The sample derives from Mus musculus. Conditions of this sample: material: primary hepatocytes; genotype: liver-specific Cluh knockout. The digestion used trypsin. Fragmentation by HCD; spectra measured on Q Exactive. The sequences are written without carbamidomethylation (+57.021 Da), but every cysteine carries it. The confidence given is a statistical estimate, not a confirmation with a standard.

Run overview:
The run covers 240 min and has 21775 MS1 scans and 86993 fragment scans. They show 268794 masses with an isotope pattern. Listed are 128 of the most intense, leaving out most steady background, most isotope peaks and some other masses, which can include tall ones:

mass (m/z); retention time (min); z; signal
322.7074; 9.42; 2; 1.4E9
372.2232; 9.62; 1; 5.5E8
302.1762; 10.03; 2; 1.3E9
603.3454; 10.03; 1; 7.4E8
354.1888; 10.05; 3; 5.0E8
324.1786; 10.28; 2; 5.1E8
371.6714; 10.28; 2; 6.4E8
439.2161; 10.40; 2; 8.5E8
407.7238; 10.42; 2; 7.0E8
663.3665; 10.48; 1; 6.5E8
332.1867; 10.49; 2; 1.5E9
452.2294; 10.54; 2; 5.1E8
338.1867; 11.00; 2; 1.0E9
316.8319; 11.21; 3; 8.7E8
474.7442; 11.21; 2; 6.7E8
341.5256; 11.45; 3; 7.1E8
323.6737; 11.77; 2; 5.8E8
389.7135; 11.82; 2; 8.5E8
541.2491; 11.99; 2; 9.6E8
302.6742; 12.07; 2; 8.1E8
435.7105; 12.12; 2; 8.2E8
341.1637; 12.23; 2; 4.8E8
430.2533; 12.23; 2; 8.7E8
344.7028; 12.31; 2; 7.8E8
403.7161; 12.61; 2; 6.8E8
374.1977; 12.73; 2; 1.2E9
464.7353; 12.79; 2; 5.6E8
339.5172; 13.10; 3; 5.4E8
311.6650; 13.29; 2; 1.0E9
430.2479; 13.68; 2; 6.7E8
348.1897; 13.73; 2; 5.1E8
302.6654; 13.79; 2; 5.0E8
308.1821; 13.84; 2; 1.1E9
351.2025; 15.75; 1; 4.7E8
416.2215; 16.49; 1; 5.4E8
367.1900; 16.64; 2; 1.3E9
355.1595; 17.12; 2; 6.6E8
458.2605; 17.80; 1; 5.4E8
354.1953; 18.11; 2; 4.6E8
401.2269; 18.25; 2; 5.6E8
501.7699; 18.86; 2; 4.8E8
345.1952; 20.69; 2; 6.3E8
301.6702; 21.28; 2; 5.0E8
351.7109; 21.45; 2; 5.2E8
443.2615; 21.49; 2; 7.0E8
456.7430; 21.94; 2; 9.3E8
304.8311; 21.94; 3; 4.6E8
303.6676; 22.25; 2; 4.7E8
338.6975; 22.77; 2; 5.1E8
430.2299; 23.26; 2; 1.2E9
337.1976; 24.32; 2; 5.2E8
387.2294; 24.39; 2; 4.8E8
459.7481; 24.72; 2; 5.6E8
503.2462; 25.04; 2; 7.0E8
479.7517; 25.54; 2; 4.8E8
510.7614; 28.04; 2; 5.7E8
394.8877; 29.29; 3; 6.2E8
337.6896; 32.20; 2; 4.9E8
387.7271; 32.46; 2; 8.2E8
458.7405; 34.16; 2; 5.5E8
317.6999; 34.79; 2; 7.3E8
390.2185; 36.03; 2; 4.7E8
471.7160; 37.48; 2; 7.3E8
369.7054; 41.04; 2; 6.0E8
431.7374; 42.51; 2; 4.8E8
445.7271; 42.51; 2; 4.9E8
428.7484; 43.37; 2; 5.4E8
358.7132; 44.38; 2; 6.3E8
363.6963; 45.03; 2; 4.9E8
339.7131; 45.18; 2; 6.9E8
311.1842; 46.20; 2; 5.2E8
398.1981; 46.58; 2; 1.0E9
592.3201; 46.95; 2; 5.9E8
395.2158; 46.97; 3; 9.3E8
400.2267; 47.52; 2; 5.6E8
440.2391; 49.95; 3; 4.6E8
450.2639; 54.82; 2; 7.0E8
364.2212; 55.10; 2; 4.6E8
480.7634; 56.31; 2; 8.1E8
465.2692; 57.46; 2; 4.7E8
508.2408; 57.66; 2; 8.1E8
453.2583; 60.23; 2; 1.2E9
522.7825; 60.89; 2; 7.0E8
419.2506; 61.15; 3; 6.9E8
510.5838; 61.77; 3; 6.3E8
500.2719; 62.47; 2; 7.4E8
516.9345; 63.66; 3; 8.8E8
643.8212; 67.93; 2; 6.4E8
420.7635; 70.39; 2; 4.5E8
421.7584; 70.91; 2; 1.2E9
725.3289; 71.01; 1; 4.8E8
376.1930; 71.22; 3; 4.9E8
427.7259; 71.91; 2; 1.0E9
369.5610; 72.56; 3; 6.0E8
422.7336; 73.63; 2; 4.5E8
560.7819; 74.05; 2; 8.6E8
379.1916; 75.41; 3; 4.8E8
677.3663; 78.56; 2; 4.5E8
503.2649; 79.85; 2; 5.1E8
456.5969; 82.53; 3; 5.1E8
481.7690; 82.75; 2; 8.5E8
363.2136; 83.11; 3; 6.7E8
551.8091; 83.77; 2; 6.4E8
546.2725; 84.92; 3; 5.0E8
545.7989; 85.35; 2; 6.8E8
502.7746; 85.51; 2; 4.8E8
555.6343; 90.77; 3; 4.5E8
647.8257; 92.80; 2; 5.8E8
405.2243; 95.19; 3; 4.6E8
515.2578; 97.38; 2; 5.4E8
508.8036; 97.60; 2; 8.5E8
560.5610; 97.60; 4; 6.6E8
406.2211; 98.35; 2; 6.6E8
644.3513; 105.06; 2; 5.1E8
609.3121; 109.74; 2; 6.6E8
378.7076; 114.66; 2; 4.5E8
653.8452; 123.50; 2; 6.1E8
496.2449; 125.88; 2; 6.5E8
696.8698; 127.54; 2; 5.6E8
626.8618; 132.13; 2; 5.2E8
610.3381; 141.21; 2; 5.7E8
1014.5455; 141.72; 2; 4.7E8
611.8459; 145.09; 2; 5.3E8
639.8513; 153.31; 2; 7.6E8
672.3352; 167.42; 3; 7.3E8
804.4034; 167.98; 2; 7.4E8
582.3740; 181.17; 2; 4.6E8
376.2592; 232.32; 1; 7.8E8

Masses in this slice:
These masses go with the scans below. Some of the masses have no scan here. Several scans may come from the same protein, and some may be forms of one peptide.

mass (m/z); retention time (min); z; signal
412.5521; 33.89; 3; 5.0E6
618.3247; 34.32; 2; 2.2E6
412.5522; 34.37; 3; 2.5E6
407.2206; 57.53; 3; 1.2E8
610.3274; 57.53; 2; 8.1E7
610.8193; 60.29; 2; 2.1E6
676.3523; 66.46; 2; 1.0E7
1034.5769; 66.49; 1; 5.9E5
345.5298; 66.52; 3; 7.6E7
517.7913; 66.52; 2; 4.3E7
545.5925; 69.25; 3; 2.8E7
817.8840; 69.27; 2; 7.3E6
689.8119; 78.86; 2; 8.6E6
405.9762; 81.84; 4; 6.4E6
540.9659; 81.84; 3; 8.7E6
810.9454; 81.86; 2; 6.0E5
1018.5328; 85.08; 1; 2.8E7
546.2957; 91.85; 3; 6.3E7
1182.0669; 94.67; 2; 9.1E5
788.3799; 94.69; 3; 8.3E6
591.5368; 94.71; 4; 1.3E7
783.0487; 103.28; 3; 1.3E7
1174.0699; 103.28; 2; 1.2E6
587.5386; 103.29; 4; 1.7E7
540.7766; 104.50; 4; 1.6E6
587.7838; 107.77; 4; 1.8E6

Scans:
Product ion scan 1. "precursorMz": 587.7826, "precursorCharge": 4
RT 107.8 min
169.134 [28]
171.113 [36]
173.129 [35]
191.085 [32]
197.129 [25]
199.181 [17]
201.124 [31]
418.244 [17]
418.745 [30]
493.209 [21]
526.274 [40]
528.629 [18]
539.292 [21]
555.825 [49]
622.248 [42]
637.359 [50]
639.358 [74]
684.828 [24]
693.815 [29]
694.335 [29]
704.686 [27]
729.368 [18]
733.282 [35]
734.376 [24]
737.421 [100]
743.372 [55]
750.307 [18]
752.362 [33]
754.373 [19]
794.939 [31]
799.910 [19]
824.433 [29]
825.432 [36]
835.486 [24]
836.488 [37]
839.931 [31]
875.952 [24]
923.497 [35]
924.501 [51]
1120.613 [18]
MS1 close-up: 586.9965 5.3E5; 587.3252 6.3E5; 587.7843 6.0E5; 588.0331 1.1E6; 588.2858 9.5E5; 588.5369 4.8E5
Top candidate: SMQN(deam)HAAVFRVGSVLQEGCEK
Probability correct: 0.45
Runners-up: SMQ(deam)NHAAVFRVGSVLQEGCEK, probability 0.35
Peak labels (top candidate): 191.085: a2; 493.209: y4; 622.248: y5; 684.828: b13-H2O++; 733.282: y6-NH3; 734.376: b14-H2O++; 743.372: b14++; 750.307: y6; 754.373: y20+++; 799.910: b15++; 839.931: y15++

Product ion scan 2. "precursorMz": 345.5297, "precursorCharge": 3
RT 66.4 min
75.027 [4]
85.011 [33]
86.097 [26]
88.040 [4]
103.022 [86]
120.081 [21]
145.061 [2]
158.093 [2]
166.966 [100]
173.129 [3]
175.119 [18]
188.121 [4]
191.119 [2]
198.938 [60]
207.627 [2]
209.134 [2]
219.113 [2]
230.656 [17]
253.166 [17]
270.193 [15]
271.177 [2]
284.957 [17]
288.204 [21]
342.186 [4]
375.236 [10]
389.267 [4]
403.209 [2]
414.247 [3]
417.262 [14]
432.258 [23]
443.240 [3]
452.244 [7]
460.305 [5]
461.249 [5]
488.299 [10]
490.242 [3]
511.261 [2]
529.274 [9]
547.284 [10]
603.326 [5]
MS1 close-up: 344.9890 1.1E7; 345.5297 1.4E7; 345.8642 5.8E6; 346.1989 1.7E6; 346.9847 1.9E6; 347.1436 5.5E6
Top candidate: LRFADGSIR
Probability correct: 0.99
Runners-up: nothing close
Peak labels: 86.097: immonium L/I; 88.040: immonium D; 120.081: immonium F; 158.093: y1-NH3; 175.119: y1; 188.121: y3++; 207.627: y4-H2O++; 209.134: b3++; 253.166: b2-NH3; 270.193: b2; 271.177: y2-NH3; 288.204: y2; 375.236: y3; 389.267: a3; 414.247: y4-H2O; 417.262: b3; 432.258: y4; 452.244: y8-H2O++; 460.305: a4; 461.249: y8++; 488.299: b4; 490.242: internal-RFAD; 529.274: y5-H2O; 547.284: y5; 603.326: b5

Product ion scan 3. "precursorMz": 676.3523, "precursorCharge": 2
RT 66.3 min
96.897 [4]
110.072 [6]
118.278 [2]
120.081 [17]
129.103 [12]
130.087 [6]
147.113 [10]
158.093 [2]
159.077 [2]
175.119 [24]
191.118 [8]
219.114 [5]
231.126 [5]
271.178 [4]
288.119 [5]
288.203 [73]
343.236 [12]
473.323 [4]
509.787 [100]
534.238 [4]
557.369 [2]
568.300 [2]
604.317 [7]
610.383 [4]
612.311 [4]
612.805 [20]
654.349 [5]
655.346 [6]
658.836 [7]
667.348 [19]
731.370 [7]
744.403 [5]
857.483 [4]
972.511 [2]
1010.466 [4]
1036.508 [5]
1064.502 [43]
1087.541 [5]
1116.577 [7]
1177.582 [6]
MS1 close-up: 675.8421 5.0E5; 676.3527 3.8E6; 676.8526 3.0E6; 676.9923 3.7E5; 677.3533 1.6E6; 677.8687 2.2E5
Top candidate: FADGSIRTSELR
Probability correct: 0.90
Runners-up: nothing close
Peak labels: 120.081: immonium F; 158.093: y1-NH3; 175.119: y1; 191.118: a2; 219.114: b2; 271.178: y2-NH3; 288.203: y2; 509.787: y9++; 667.348: parent-H2O++; 744.403: y6-NH3; 857.483: y7-NH3; 1036.508: a10; 1064.502: b10; 1177.582: b11

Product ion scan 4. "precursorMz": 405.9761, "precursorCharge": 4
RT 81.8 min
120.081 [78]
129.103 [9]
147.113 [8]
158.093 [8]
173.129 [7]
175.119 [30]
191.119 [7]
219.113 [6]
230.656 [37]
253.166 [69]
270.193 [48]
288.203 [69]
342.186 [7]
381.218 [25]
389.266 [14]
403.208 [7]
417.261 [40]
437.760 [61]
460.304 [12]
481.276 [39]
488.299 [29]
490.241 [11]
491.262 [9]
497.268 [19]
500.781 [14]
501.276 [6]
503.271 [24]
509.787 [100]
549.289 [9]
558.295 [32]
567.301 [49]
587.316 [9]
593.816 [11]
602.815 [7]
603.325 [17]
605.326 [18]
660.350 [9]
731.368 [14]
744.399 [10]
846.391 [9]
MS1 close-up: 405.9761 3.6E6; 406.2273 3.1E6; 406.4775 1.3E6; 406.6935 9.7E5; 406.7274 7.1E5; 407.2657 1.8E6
Compared with scan 3, the neutral mass is about 269.19 Da heavier. Shared peaks include scan 3's y1, y2 and y9++. Shifted by that mass: scan 3's b2 to 488.299 (b4 here).
Top candidate: LRFADGSIRTSELR
Probability correct: 0.99
Runners-up: nothing close
Peak labels: 120.081: immonium F; 158.093: y1-NH3; 175.119: y1; 191.119: internal-FA-CO; 219.113: internal-FA; 253.166: b2-NH3; 270.193: b2; 288.203: y2; 381.218: y6++; 389.266: a3; 417.261: b3; 437.760: y7++; 460.304: a4; 481.276: y8++; 488.299: b4; 490.241: internal-RFAD; 500.781: y9-H2O++; 501.276: y9-NH3++; 503.271: y13+++; 509.787: y9++; 558.295: y10-H2O++; 567.301: y10++; 587.316: y5-H2O; 593.816: b11-H2O++; 603.325: b5; 605.326: y5; 660.350: b6; 744.399: y6-NH3

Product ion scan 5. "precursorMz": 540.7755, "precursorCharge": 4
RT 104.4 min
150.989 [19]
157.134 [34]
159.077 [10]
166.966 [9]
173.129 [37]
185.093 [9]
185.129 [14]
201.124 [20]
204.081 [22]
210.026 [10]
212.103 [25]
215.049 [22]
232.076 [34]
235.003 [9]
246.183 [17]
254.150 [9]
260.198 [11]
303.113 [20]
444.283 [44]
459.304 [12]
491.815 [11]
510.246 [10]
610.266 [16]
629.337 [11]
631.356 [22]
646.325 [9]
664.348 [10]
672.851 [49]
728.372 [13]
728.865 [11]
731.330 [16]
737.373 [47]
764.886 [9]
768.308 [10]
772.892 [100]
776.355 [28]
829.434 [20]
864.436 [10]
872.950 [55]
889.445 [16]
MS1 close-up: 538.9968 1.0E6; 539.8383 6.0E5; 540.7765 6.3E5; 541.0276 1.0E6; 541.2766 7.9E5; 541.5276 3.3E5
Top candidate: unassigned

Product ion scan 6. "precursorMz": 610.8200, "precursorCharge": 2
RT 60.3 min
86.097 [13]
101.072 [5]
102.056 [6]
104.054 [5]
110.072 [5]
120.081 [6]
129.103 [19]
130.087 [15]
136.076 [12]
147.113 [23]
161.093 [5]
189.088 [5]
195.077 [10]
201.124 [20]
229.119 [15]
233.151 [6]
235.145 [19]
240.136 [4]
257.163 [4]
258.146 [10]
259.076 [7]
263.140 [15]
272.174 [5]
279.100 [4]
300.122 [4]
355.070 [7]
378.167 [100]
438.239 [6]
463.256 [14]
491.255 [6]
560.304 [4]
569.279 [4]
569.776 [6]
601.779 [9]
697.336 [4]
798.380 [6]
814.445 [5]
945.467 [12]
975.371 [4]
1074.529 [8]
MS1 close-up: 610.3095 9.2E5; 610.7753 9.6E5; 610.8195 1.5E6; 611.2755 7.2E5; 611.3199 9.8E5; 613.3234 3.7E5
Top candidate: TSELRLNMQ(deam)K
Probability correct: 0.90
Runners-up: nothing close
Peak labels: 86.097: immonium L/I; 102.056: immonium E; 104.054: immonium M; 129.103: y1-H2O; 130.087: y1-NH3; 147.113: y1; 161.093: a2; 189.088: b2; 258.146: y2-H2O; 300.122: b3-H2O; 560.304: y9++; 814.445: b7; 1074.529: b9

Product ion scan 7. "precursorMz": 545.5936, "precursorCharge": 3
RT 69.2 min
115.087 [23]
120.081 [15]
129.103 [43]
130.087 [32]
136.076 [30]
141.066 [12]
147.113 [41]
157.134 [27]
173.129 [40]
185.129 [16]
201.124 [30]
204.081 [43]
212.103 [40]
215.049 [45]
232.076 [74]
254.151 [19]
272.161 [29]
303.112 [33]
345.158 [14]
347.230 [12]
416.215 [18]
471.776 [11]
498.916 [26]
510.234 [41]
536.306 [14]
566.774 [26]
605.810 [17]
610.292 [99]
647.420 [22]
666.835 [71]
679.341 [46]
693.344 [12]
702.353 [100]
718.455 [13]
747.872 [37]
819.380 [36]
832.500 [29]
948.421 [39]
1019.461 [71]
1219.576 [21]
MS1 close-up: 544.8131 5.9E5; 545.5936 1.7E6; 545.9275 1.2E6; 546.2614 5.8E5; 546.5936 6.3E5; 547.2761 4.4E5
Top candidate: ACALSIAESCRPGDK
Probability correct: 0.99
Runners-up: nothing close
Peak labels: 129.103: y1-H2O; 130.087: y1-NH3; 147.113: y1; 157.134: internal-AL-CO; 173.129: internal-LS-CO; 185.129: internal-AL; 201.124: internal-LS; 204.081: a2; 232.076: b2; 254.151: internal-ALS-H2O; 272.161: internal-ALS; 303.112: b3; 345.158: internal-CAL; 416.215: y4; 510.234: y9++; 566.774: y10++; 666.835: y12++; 693.344: y13-H2O++; 702.353: y13++; 819.380: y7; 948.421: y8; 1019.461: y9

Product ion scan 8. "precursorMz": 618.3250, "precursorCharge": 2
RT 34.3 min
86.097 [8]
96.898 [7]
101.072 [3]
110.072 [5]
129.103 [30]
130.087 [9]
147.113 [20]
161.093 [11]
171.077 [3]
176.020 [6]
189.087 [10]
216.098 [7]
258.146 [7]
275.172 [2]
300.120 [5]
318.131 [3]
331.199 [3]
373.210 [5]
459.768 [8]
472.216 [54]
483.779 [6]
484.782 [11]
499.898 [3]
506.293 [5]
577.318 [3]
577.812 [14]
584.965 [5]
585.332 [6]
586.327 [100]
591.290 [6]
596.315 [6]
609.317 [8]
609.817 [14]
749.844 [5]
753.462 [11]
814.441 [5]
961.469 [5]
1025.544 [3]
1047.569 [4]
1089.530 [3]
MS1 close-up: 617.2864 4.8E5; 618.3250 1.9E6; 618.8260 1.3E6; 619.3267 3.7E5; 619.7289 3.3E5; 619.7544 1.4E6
Against scan 6, the neutral mass is about 15.01 Da heavier. Shared peaks include scan 6's b2, b7 and y1. Moved by the same mass: scan 6's b9 to 1089.530.
Top candidate: TSELRLNM(ox)QK
Probability correct: 0.99
Runners-up: nothing close
Peak labels: 86.097: immonium L/I; 101.072: immonium Q; 129.103: y1-H2O; 130.087: y1-NH3; 147.113: y1; 161.093: a2; 171.077: b2-H2O; 189.087: b2; 258.146: y2-NH3; 275.172: y2; 300.120: b3-H2O; 318.131: b3; 459.768: y7++; 586.327: parent-CH4SO++; 609.317: parent-H2O++; 609.817: parent-NH3++; 814.441: b7; 961.469: b8; 1025.544: b9-CH4SO; 1047.569: y8; 1089.530: b9

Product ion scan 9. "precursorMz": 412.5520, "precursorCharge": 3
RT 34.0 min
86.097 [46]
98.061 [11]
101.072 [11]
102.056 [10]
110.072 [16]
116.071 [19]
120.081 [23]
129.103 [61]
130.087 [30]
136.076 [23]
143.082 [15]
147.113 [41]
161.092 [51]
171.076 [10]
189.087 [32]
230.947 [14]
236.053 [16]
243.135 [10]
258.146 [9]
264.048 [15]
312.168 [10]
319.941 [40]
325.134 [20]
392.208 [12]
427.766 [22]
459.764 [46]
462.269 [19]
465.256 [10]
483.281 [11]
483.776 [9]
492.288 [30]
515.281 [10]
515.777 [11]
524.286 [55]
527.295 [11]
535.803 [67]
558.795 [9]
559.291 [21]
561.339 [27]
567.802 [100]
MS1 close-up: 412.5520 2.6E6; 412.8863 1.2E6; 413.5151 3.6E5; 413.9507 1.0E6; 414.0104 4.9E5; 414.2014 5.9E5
Same neutral mass as scan 8, at another charge and at about the same time. Shared peaks include that scan's b2, y1 and y7++.
Top candidate: TSELRLNM(ox)QK
Probability correct: 0.90
Runners-up: nothing close
Peak labels: 86.097: immonium L/I; 101.072: immonium Q; 102.056: immonium E; 129.103: y1-H2O; 130.087: y1-NH3; 147.113: y1; 161.092: a2; 171.076: b2-H2O; 189.087: b2; 243.135: internal-EL; 258.146: y2-NH3; 427.766: y7-CH4SO++; 459.764: y7++; 492.288: y8-CH4SO++; 515.281: y8-H2O++; 515.777: y8-NH3++; 524.286: y8++; 535.803: y9-CH4SO++; 558.795: y9-H2O++; 559.291: y9-NH3++; 567.802: y9++

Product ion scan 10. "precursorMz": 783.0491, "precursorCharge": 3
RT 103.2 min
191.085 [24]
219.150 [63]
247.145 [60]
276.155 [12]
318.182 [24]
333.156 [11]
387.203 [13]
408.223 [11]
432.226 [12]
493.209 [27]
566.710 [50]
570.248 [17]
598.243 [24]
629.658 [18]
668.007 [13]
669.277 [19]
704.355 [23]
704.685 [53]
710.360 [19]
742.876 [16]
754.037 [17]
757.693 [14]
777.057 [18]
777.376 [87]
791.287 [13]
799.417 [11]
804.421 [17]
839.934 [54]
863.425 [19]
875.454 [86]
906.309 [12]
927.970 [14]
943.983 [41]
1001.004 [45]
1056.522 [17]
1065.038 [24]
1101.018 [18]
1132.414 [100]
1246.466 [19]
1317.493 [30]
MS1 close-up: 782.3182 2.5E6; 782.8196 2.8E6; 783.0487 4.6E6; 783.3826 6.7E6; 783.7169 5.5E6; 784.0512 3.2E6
Top candidate: SMQNHAAVFRVGSVLQEGCEK
Probability correct: 0.99
Runners-up: nothing close
Peak labels: 191.085: a2; 219.150: internal-VF-CO; 247.145: internal-VF; 276.155: y2; 318.182: internal-AVF; 493.209: y4; 570.248: a5; 598.243: b5; 669.277: b6; 710.360: y19+++; 742.876: b14++; 754.037: y20+++; 777.376: parent-NH3+++; 799.417: b15++; 804.421: y14++; 839.934: y15++; 875.454: y16++; 927.970: b17++; 943.983: y17++; 1001.004: y18++; 1056.522: y19-NH3++; 1065.038: y19++; 1101.018: b20++

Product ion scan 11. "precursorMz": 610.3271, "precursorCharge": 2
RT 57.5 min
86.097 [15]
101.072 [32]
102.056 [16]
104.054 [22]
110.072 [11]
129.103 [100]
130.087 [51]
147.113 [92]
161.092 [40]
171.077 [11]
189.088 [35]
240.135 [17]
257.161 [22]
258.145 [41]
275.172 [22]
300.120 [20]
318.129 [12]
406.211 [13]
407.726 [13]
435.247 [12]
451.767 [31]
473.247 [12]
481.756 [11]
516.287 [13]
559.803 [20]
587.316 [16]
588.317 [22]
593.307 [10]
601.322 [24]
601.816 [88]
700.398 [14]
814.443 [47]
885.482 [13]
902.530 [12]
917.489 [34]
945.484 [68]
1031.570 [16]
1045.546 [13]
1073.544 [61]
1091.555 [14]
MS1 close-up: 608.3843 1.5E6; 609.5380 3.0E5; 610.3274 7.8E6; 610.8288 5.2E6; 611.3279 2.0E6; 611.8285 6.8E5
Against scan 6, the neutral mass is about 0.99 Da lighter. The peaks in common include that scan's b2, b7 and y1. Moved by the same mass, divided by the ion's charge: that scan's b9 to 1073.544, y9++ to 559.803.
Top candidate: TSELRLNMQK
Probability correct: 0.99
Runners-up: nothing close
Peak labels: 86.097: immonium L/I; 101.072: immonium Q; 102.056: immonium E; 104.054: immonium M; 129.103: y1-H2O; 130.087: y1-NH3; 147.113: y1; 161.092: a2; 171.077: b2-H2O; 189.088: b2; 257.161: y2-H2O; 258.145: y2-NH3; 275.172: y2; 300.120: b3-H2O; 318.129: b3; 406.211: y3; 407.726: b7++; 451.767: y7++; 473.247: b8++; 516.287: y8++; 559.803: y9++; 587.316: b5; 601.322: parent-H2O++; 601.816: parent-NH3++; 700.398: b6; 814.443: b7; 902.530: y7; 917.489: a8; 945.484: b8; 1031.570: y8; 1045.546: a9; 1073.544: b9

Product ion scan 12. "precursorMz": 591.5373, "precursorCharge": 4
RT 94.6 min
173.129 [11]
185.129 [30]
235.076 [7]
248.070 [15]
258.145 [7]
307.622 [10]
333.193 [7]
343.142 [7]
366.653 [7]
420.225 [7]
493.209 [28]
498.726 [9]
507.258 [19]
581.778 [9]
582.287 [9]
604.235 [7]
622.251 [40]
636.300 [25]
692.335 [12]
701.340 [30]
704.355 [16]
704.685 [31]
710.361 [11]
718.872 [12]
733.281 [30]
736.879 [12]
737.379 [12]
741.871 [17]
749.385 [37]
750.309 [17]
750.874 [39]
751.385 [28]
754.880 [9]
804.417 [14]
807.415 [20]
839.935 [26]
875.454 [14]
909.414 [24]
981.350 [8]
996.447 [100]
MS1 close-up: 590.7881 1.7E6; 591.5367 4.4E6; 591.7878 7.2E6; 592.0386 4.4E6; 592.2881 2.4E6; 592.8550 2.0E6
Compared with scan 10, this peptide measures about 15.99 Da heavier. The peaks in common include scan 10's y4, y14++, y15++, y16++ and y19+++. Moved by the same mass, divided by the ion's charge: that scan's b14++ to 750.874, b15++ to 807.415.
Top candidate: SM(ox)QNHAAVFRVGSVLQEGCEK
Probability correct: 0.99
Runners-up: nothing close
Peak labels: 235.076: b2; 258.145: y2-H2O; 307.622: b5++; 343.142: b6++; 366.653: y6-H2O++; 493.209: y4; 604.235: y5-H2O; 622.251: y5; 692.335: b13-H2O++; 701.340: b13++; 710.361: y19+++; 733.281: y6-NH3; 741.871: b14-H2O++; 750.309: y6; 750.874: b14++; 754.880: y13++; 804.417: y14++; 807.415: b15++; 839.935: y15++; 875.454: y16++

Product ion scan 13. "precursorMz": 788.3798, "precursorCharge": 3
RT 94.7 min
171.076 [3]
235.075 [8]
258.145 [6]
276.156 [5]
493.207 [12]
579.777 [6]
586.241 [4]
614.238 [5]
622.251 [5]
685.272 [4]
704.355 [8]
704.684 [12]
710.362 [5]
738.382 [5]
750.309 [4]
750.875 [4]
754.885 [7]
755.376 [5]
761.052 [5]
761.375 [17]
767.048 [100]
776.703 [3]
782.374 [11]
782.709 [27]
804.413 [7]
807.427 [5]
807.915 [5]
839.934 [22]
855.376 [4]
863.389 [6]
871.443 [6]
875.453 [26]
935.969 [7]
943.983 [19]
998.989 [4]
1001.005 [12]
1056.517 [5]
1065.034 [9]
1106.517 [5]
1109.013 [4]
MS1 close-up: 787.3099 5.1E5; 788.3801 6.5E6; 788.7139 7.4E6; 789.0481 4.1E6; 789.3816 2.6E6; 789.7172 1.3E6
Same neutral mass as scan 12, in a different charge state and at about the same time. Shared peaks include scan 12's y4, y5, y6, y13++, y14++, y15++, y16++ and y19+++.
Top candidate: SM(ox)QNHAAVFRVGSVLQEGCEK
Probability correct: 0.99
Runners-up: nothing close
Peak labels: 171.076: b2-CH4SO; 235.075: b2; 258.145: y2-H2O; 276.156: y2; 493.207: y4; 579.777: b10++; 586.241: a5; 614.238: b5; 622.251: y5; 685.272: b6; 710.362: y19+++; 750.309: y6; 750.875: b14++; 754.885: y13++; 767.048: parent-CH4SO+++; 782.374: parent-H2O+++; 782.709: parent-NH3+++; 804.413: y14++; 839.934: y15++; 855.376: b8; 863.389: y7; 871.443: b16++; 875.453: y16++; 935.969: b17++; 943.983: y17++; 1001.005: y18++; 1056.517: y19-NH3++; 1065.034: y19++; 1106.517: y10; 1109.013: b20++

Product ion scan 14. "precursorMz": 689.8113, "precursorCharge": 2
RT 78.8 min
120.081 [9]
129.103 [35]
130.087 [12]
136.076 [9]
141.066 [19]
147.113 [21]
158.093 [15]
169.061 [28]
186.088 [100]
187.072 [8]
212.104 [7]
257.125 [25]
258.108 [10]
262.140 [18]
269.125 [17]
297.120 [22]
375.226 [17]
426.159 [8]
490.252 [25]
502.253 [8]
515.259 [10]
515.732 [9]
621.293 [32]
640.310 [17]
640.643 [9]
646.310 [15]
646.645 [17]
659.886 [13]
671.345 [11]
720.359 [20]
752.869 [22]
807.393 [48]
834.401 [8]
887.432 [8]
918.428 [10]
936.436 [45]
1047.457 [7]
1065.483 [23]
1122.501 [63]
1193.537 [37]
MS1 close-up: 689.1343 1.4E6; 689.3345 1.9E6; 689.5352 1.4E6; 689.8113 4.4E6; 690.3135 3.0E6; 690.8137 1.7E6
Top candidate: ANAGEESVMN(deam)LDK
Probability correct: 0.99
Runners-up: nothing close
Peak labels: 129.103: y1-H2O; 130.087: y1-NH3; 147.113: y1; 158.093: a2; 169.061: b2-NH3; 186.088: b2; 187.072: internal-GE; 257.125: b3; 258.108: internal-AGE; 262.140: y2; 297.120: b4-NH3; 375.226: y3; 426.159: b5-NH3; 490.252: y4; 621.293: y5; 720.359: y6; 807.393: y7; 918.428: y8-H2O; 936.436: y8; 1065.483: y9; 1122.501: y10; 1193.537: y11

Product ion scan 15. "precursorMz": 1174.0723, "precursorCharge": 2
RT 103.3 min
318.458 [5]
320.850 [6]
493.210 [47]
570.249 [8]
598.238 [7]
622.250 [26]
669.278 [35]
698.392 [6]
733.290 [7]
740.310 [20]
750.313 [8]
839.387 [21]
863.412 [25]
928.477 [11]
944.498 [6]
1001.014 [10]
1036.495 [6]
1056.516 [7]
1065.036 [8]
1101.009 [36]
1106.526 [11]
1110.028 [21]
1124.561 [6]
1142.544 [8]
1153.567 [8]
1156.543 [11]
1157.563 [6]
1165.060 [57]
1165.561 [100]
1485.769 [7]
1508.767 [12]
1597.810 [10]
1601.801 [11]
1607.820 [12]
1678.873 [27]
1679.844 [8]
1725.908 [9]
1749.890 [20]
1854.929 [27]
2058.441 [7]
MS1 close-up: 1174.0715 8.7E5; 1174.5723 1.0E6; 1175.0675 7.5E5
The same neutral mass as scan 10, in a different charge state and at about the same time. The peaks in common include scan 10's b5, b6, b20++, y4, y18++ and y19++.
Top candidate: SMQNHAAVFRVGSVLQEGCEK
Probability correct: 0.99
Runners-up: nothing close
Peak labels: 493.210: y4; 570.249: a5; 598.238: b5; 622.250: y5; 669.278: b6; 733.290: y6-NH3; 740.310: b7; 750.313: y6; 839.387: b8; 1001.014: y18++; 1036.495: b19++; 1056.516: y19-NH3++; 1065.036: y19++; 1101.009: b20++; 1106.526: y10; 1124.561: b10-H2O; 1142.544: b10; 1165.060: parent-H2O++; 1165.561: parent-NH3++; 1508.767: y13; 1597.810: b15; 1607.820: y14; 1678.873: y15; 1725.908: b16; 1749.890: y16; 1854.929: b17

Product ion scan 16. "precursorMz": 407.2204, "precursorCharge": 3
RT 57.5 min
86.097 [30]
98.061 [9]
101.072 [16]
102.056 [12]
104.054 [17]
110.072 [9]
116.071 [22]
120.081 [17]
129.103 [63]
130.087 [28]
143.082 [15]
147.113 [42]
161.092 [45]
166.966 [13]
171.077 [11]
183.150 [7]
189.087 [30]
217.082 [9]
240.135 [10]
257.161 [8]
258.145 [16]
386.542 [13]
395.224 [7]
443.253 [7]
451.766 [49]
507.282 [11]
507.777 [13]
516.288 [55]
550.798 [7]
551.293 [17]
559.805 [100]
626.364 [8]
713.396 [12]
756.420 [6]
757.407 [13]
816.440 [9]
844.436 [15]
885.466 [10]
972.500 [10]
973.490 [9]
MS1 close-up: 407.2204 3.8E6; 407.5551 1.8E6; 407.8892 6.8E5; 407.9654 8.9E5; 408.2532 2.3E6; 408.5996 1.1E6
The same neutral mass as scan 11, at another charge and at about the same time. Shared peaks include scan 11's b2, y1, y7++, y8++ and y9++.
Top candidate: TSELRLNMQK
Probability correct: 0.99
Runners-up: nothing close
Peak labels: 86.097: immonium L/I; 101.072: immonium Q; 102.056: immonium E; 104.054: immonium M; 129.103: y1-H2O; 130.087: y1-NH3; 147.113: y1; 161.092: a2; 171.077: b2-H2O; 189.087: b2; 217.082: internal-SE; 257.161: y2-H2O; 258.145: y2-NH3; 395.224: y6++; 443.253: y7-NH3++; 451.766: y7++; 507.282: y8-H2O++; 507.777: y8-NH3++; 516.288: y8++; 550.798: y9-H2O++; 551.293: y9-NH3++; 559.805: y9++

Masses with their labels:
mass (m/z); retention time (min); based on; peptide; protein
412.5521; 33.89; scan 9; TSELRLNM(ox)QK; Sdha
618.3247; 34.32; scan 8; TSELRLNM(ox)QK; Sdha
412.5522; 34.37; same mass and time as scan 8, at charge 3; TSELRLNM(ox)QK; Sdha
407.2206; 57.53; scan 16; TSELRLNMQK; Sdha
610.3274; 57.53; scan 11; TSELRLNMQK; Sdha
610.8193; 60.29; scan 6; TSELRLNMQ(deam)K; Sdha
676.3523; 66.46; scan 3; FADGSIRTSELR; Sdha
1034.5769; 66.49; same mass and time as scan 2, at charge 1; LRFADGSIR; Sdha
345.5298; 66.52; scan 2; LRFADGSIR; Sdha
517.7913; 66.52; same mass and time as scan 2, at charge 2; LRFADGSIR; Sdha
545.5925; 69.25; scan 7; ACALSIAESCRPGDK; Sdha
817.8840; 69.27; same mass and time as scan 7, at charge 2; ACALSIAESCRPGDK; Sdha
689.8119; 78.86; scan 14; ANAGEESVMN(deam)LDK; Sdha
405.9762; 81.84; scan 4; LRFADGSIRTSELR; Sdha
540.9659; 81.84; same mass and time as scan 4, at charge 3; LRFADGSIRTSELR; Sdha
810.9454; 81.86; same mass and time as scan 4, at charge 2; LRFADGSIRTSELR; Sdha
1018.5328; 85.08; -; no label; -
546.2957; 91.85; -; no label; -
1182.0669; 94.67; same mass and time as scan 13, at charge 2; SM(ox)QNHAAVFRVGSVLQEGCEK; Sdha
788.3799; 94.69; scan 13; SM(ox)QNHAAVFRVGSVLQEGCEK; Sdha
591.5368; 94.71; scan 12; SM(ox)QNHAAVFRVGSVLQEGCEK; Sdha
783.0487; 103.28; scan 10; SMQNHAAVFRVGSVLQEGCEK; Sdha
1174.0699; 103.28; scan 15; SMQNHAAVFRVGSVLQEGCEK; Sdha
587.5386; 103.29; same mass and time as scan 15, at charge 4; SMQNHAAVFRVGSVLQEGCEK; Sdha
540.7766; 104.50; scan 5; no label; -
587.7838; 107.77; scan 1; SMQN(deam)HAAVFRVGSVLQEGCEK (only a guess); Sdha, if the peptide is right

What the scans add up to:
- Scans 2, 3, 4, 6, 7, 8, 9, 10, 11, 12, 13, 14, 15 and 16: 7 peptides of Succinate dehydrogenase [ubiquinone] flavoprotein subunit, mitochondrial (Sdha, Q8K2B3). These scans cover residues 466-480 and 486-538 of its 664 residues. Scan 1 may belong here too.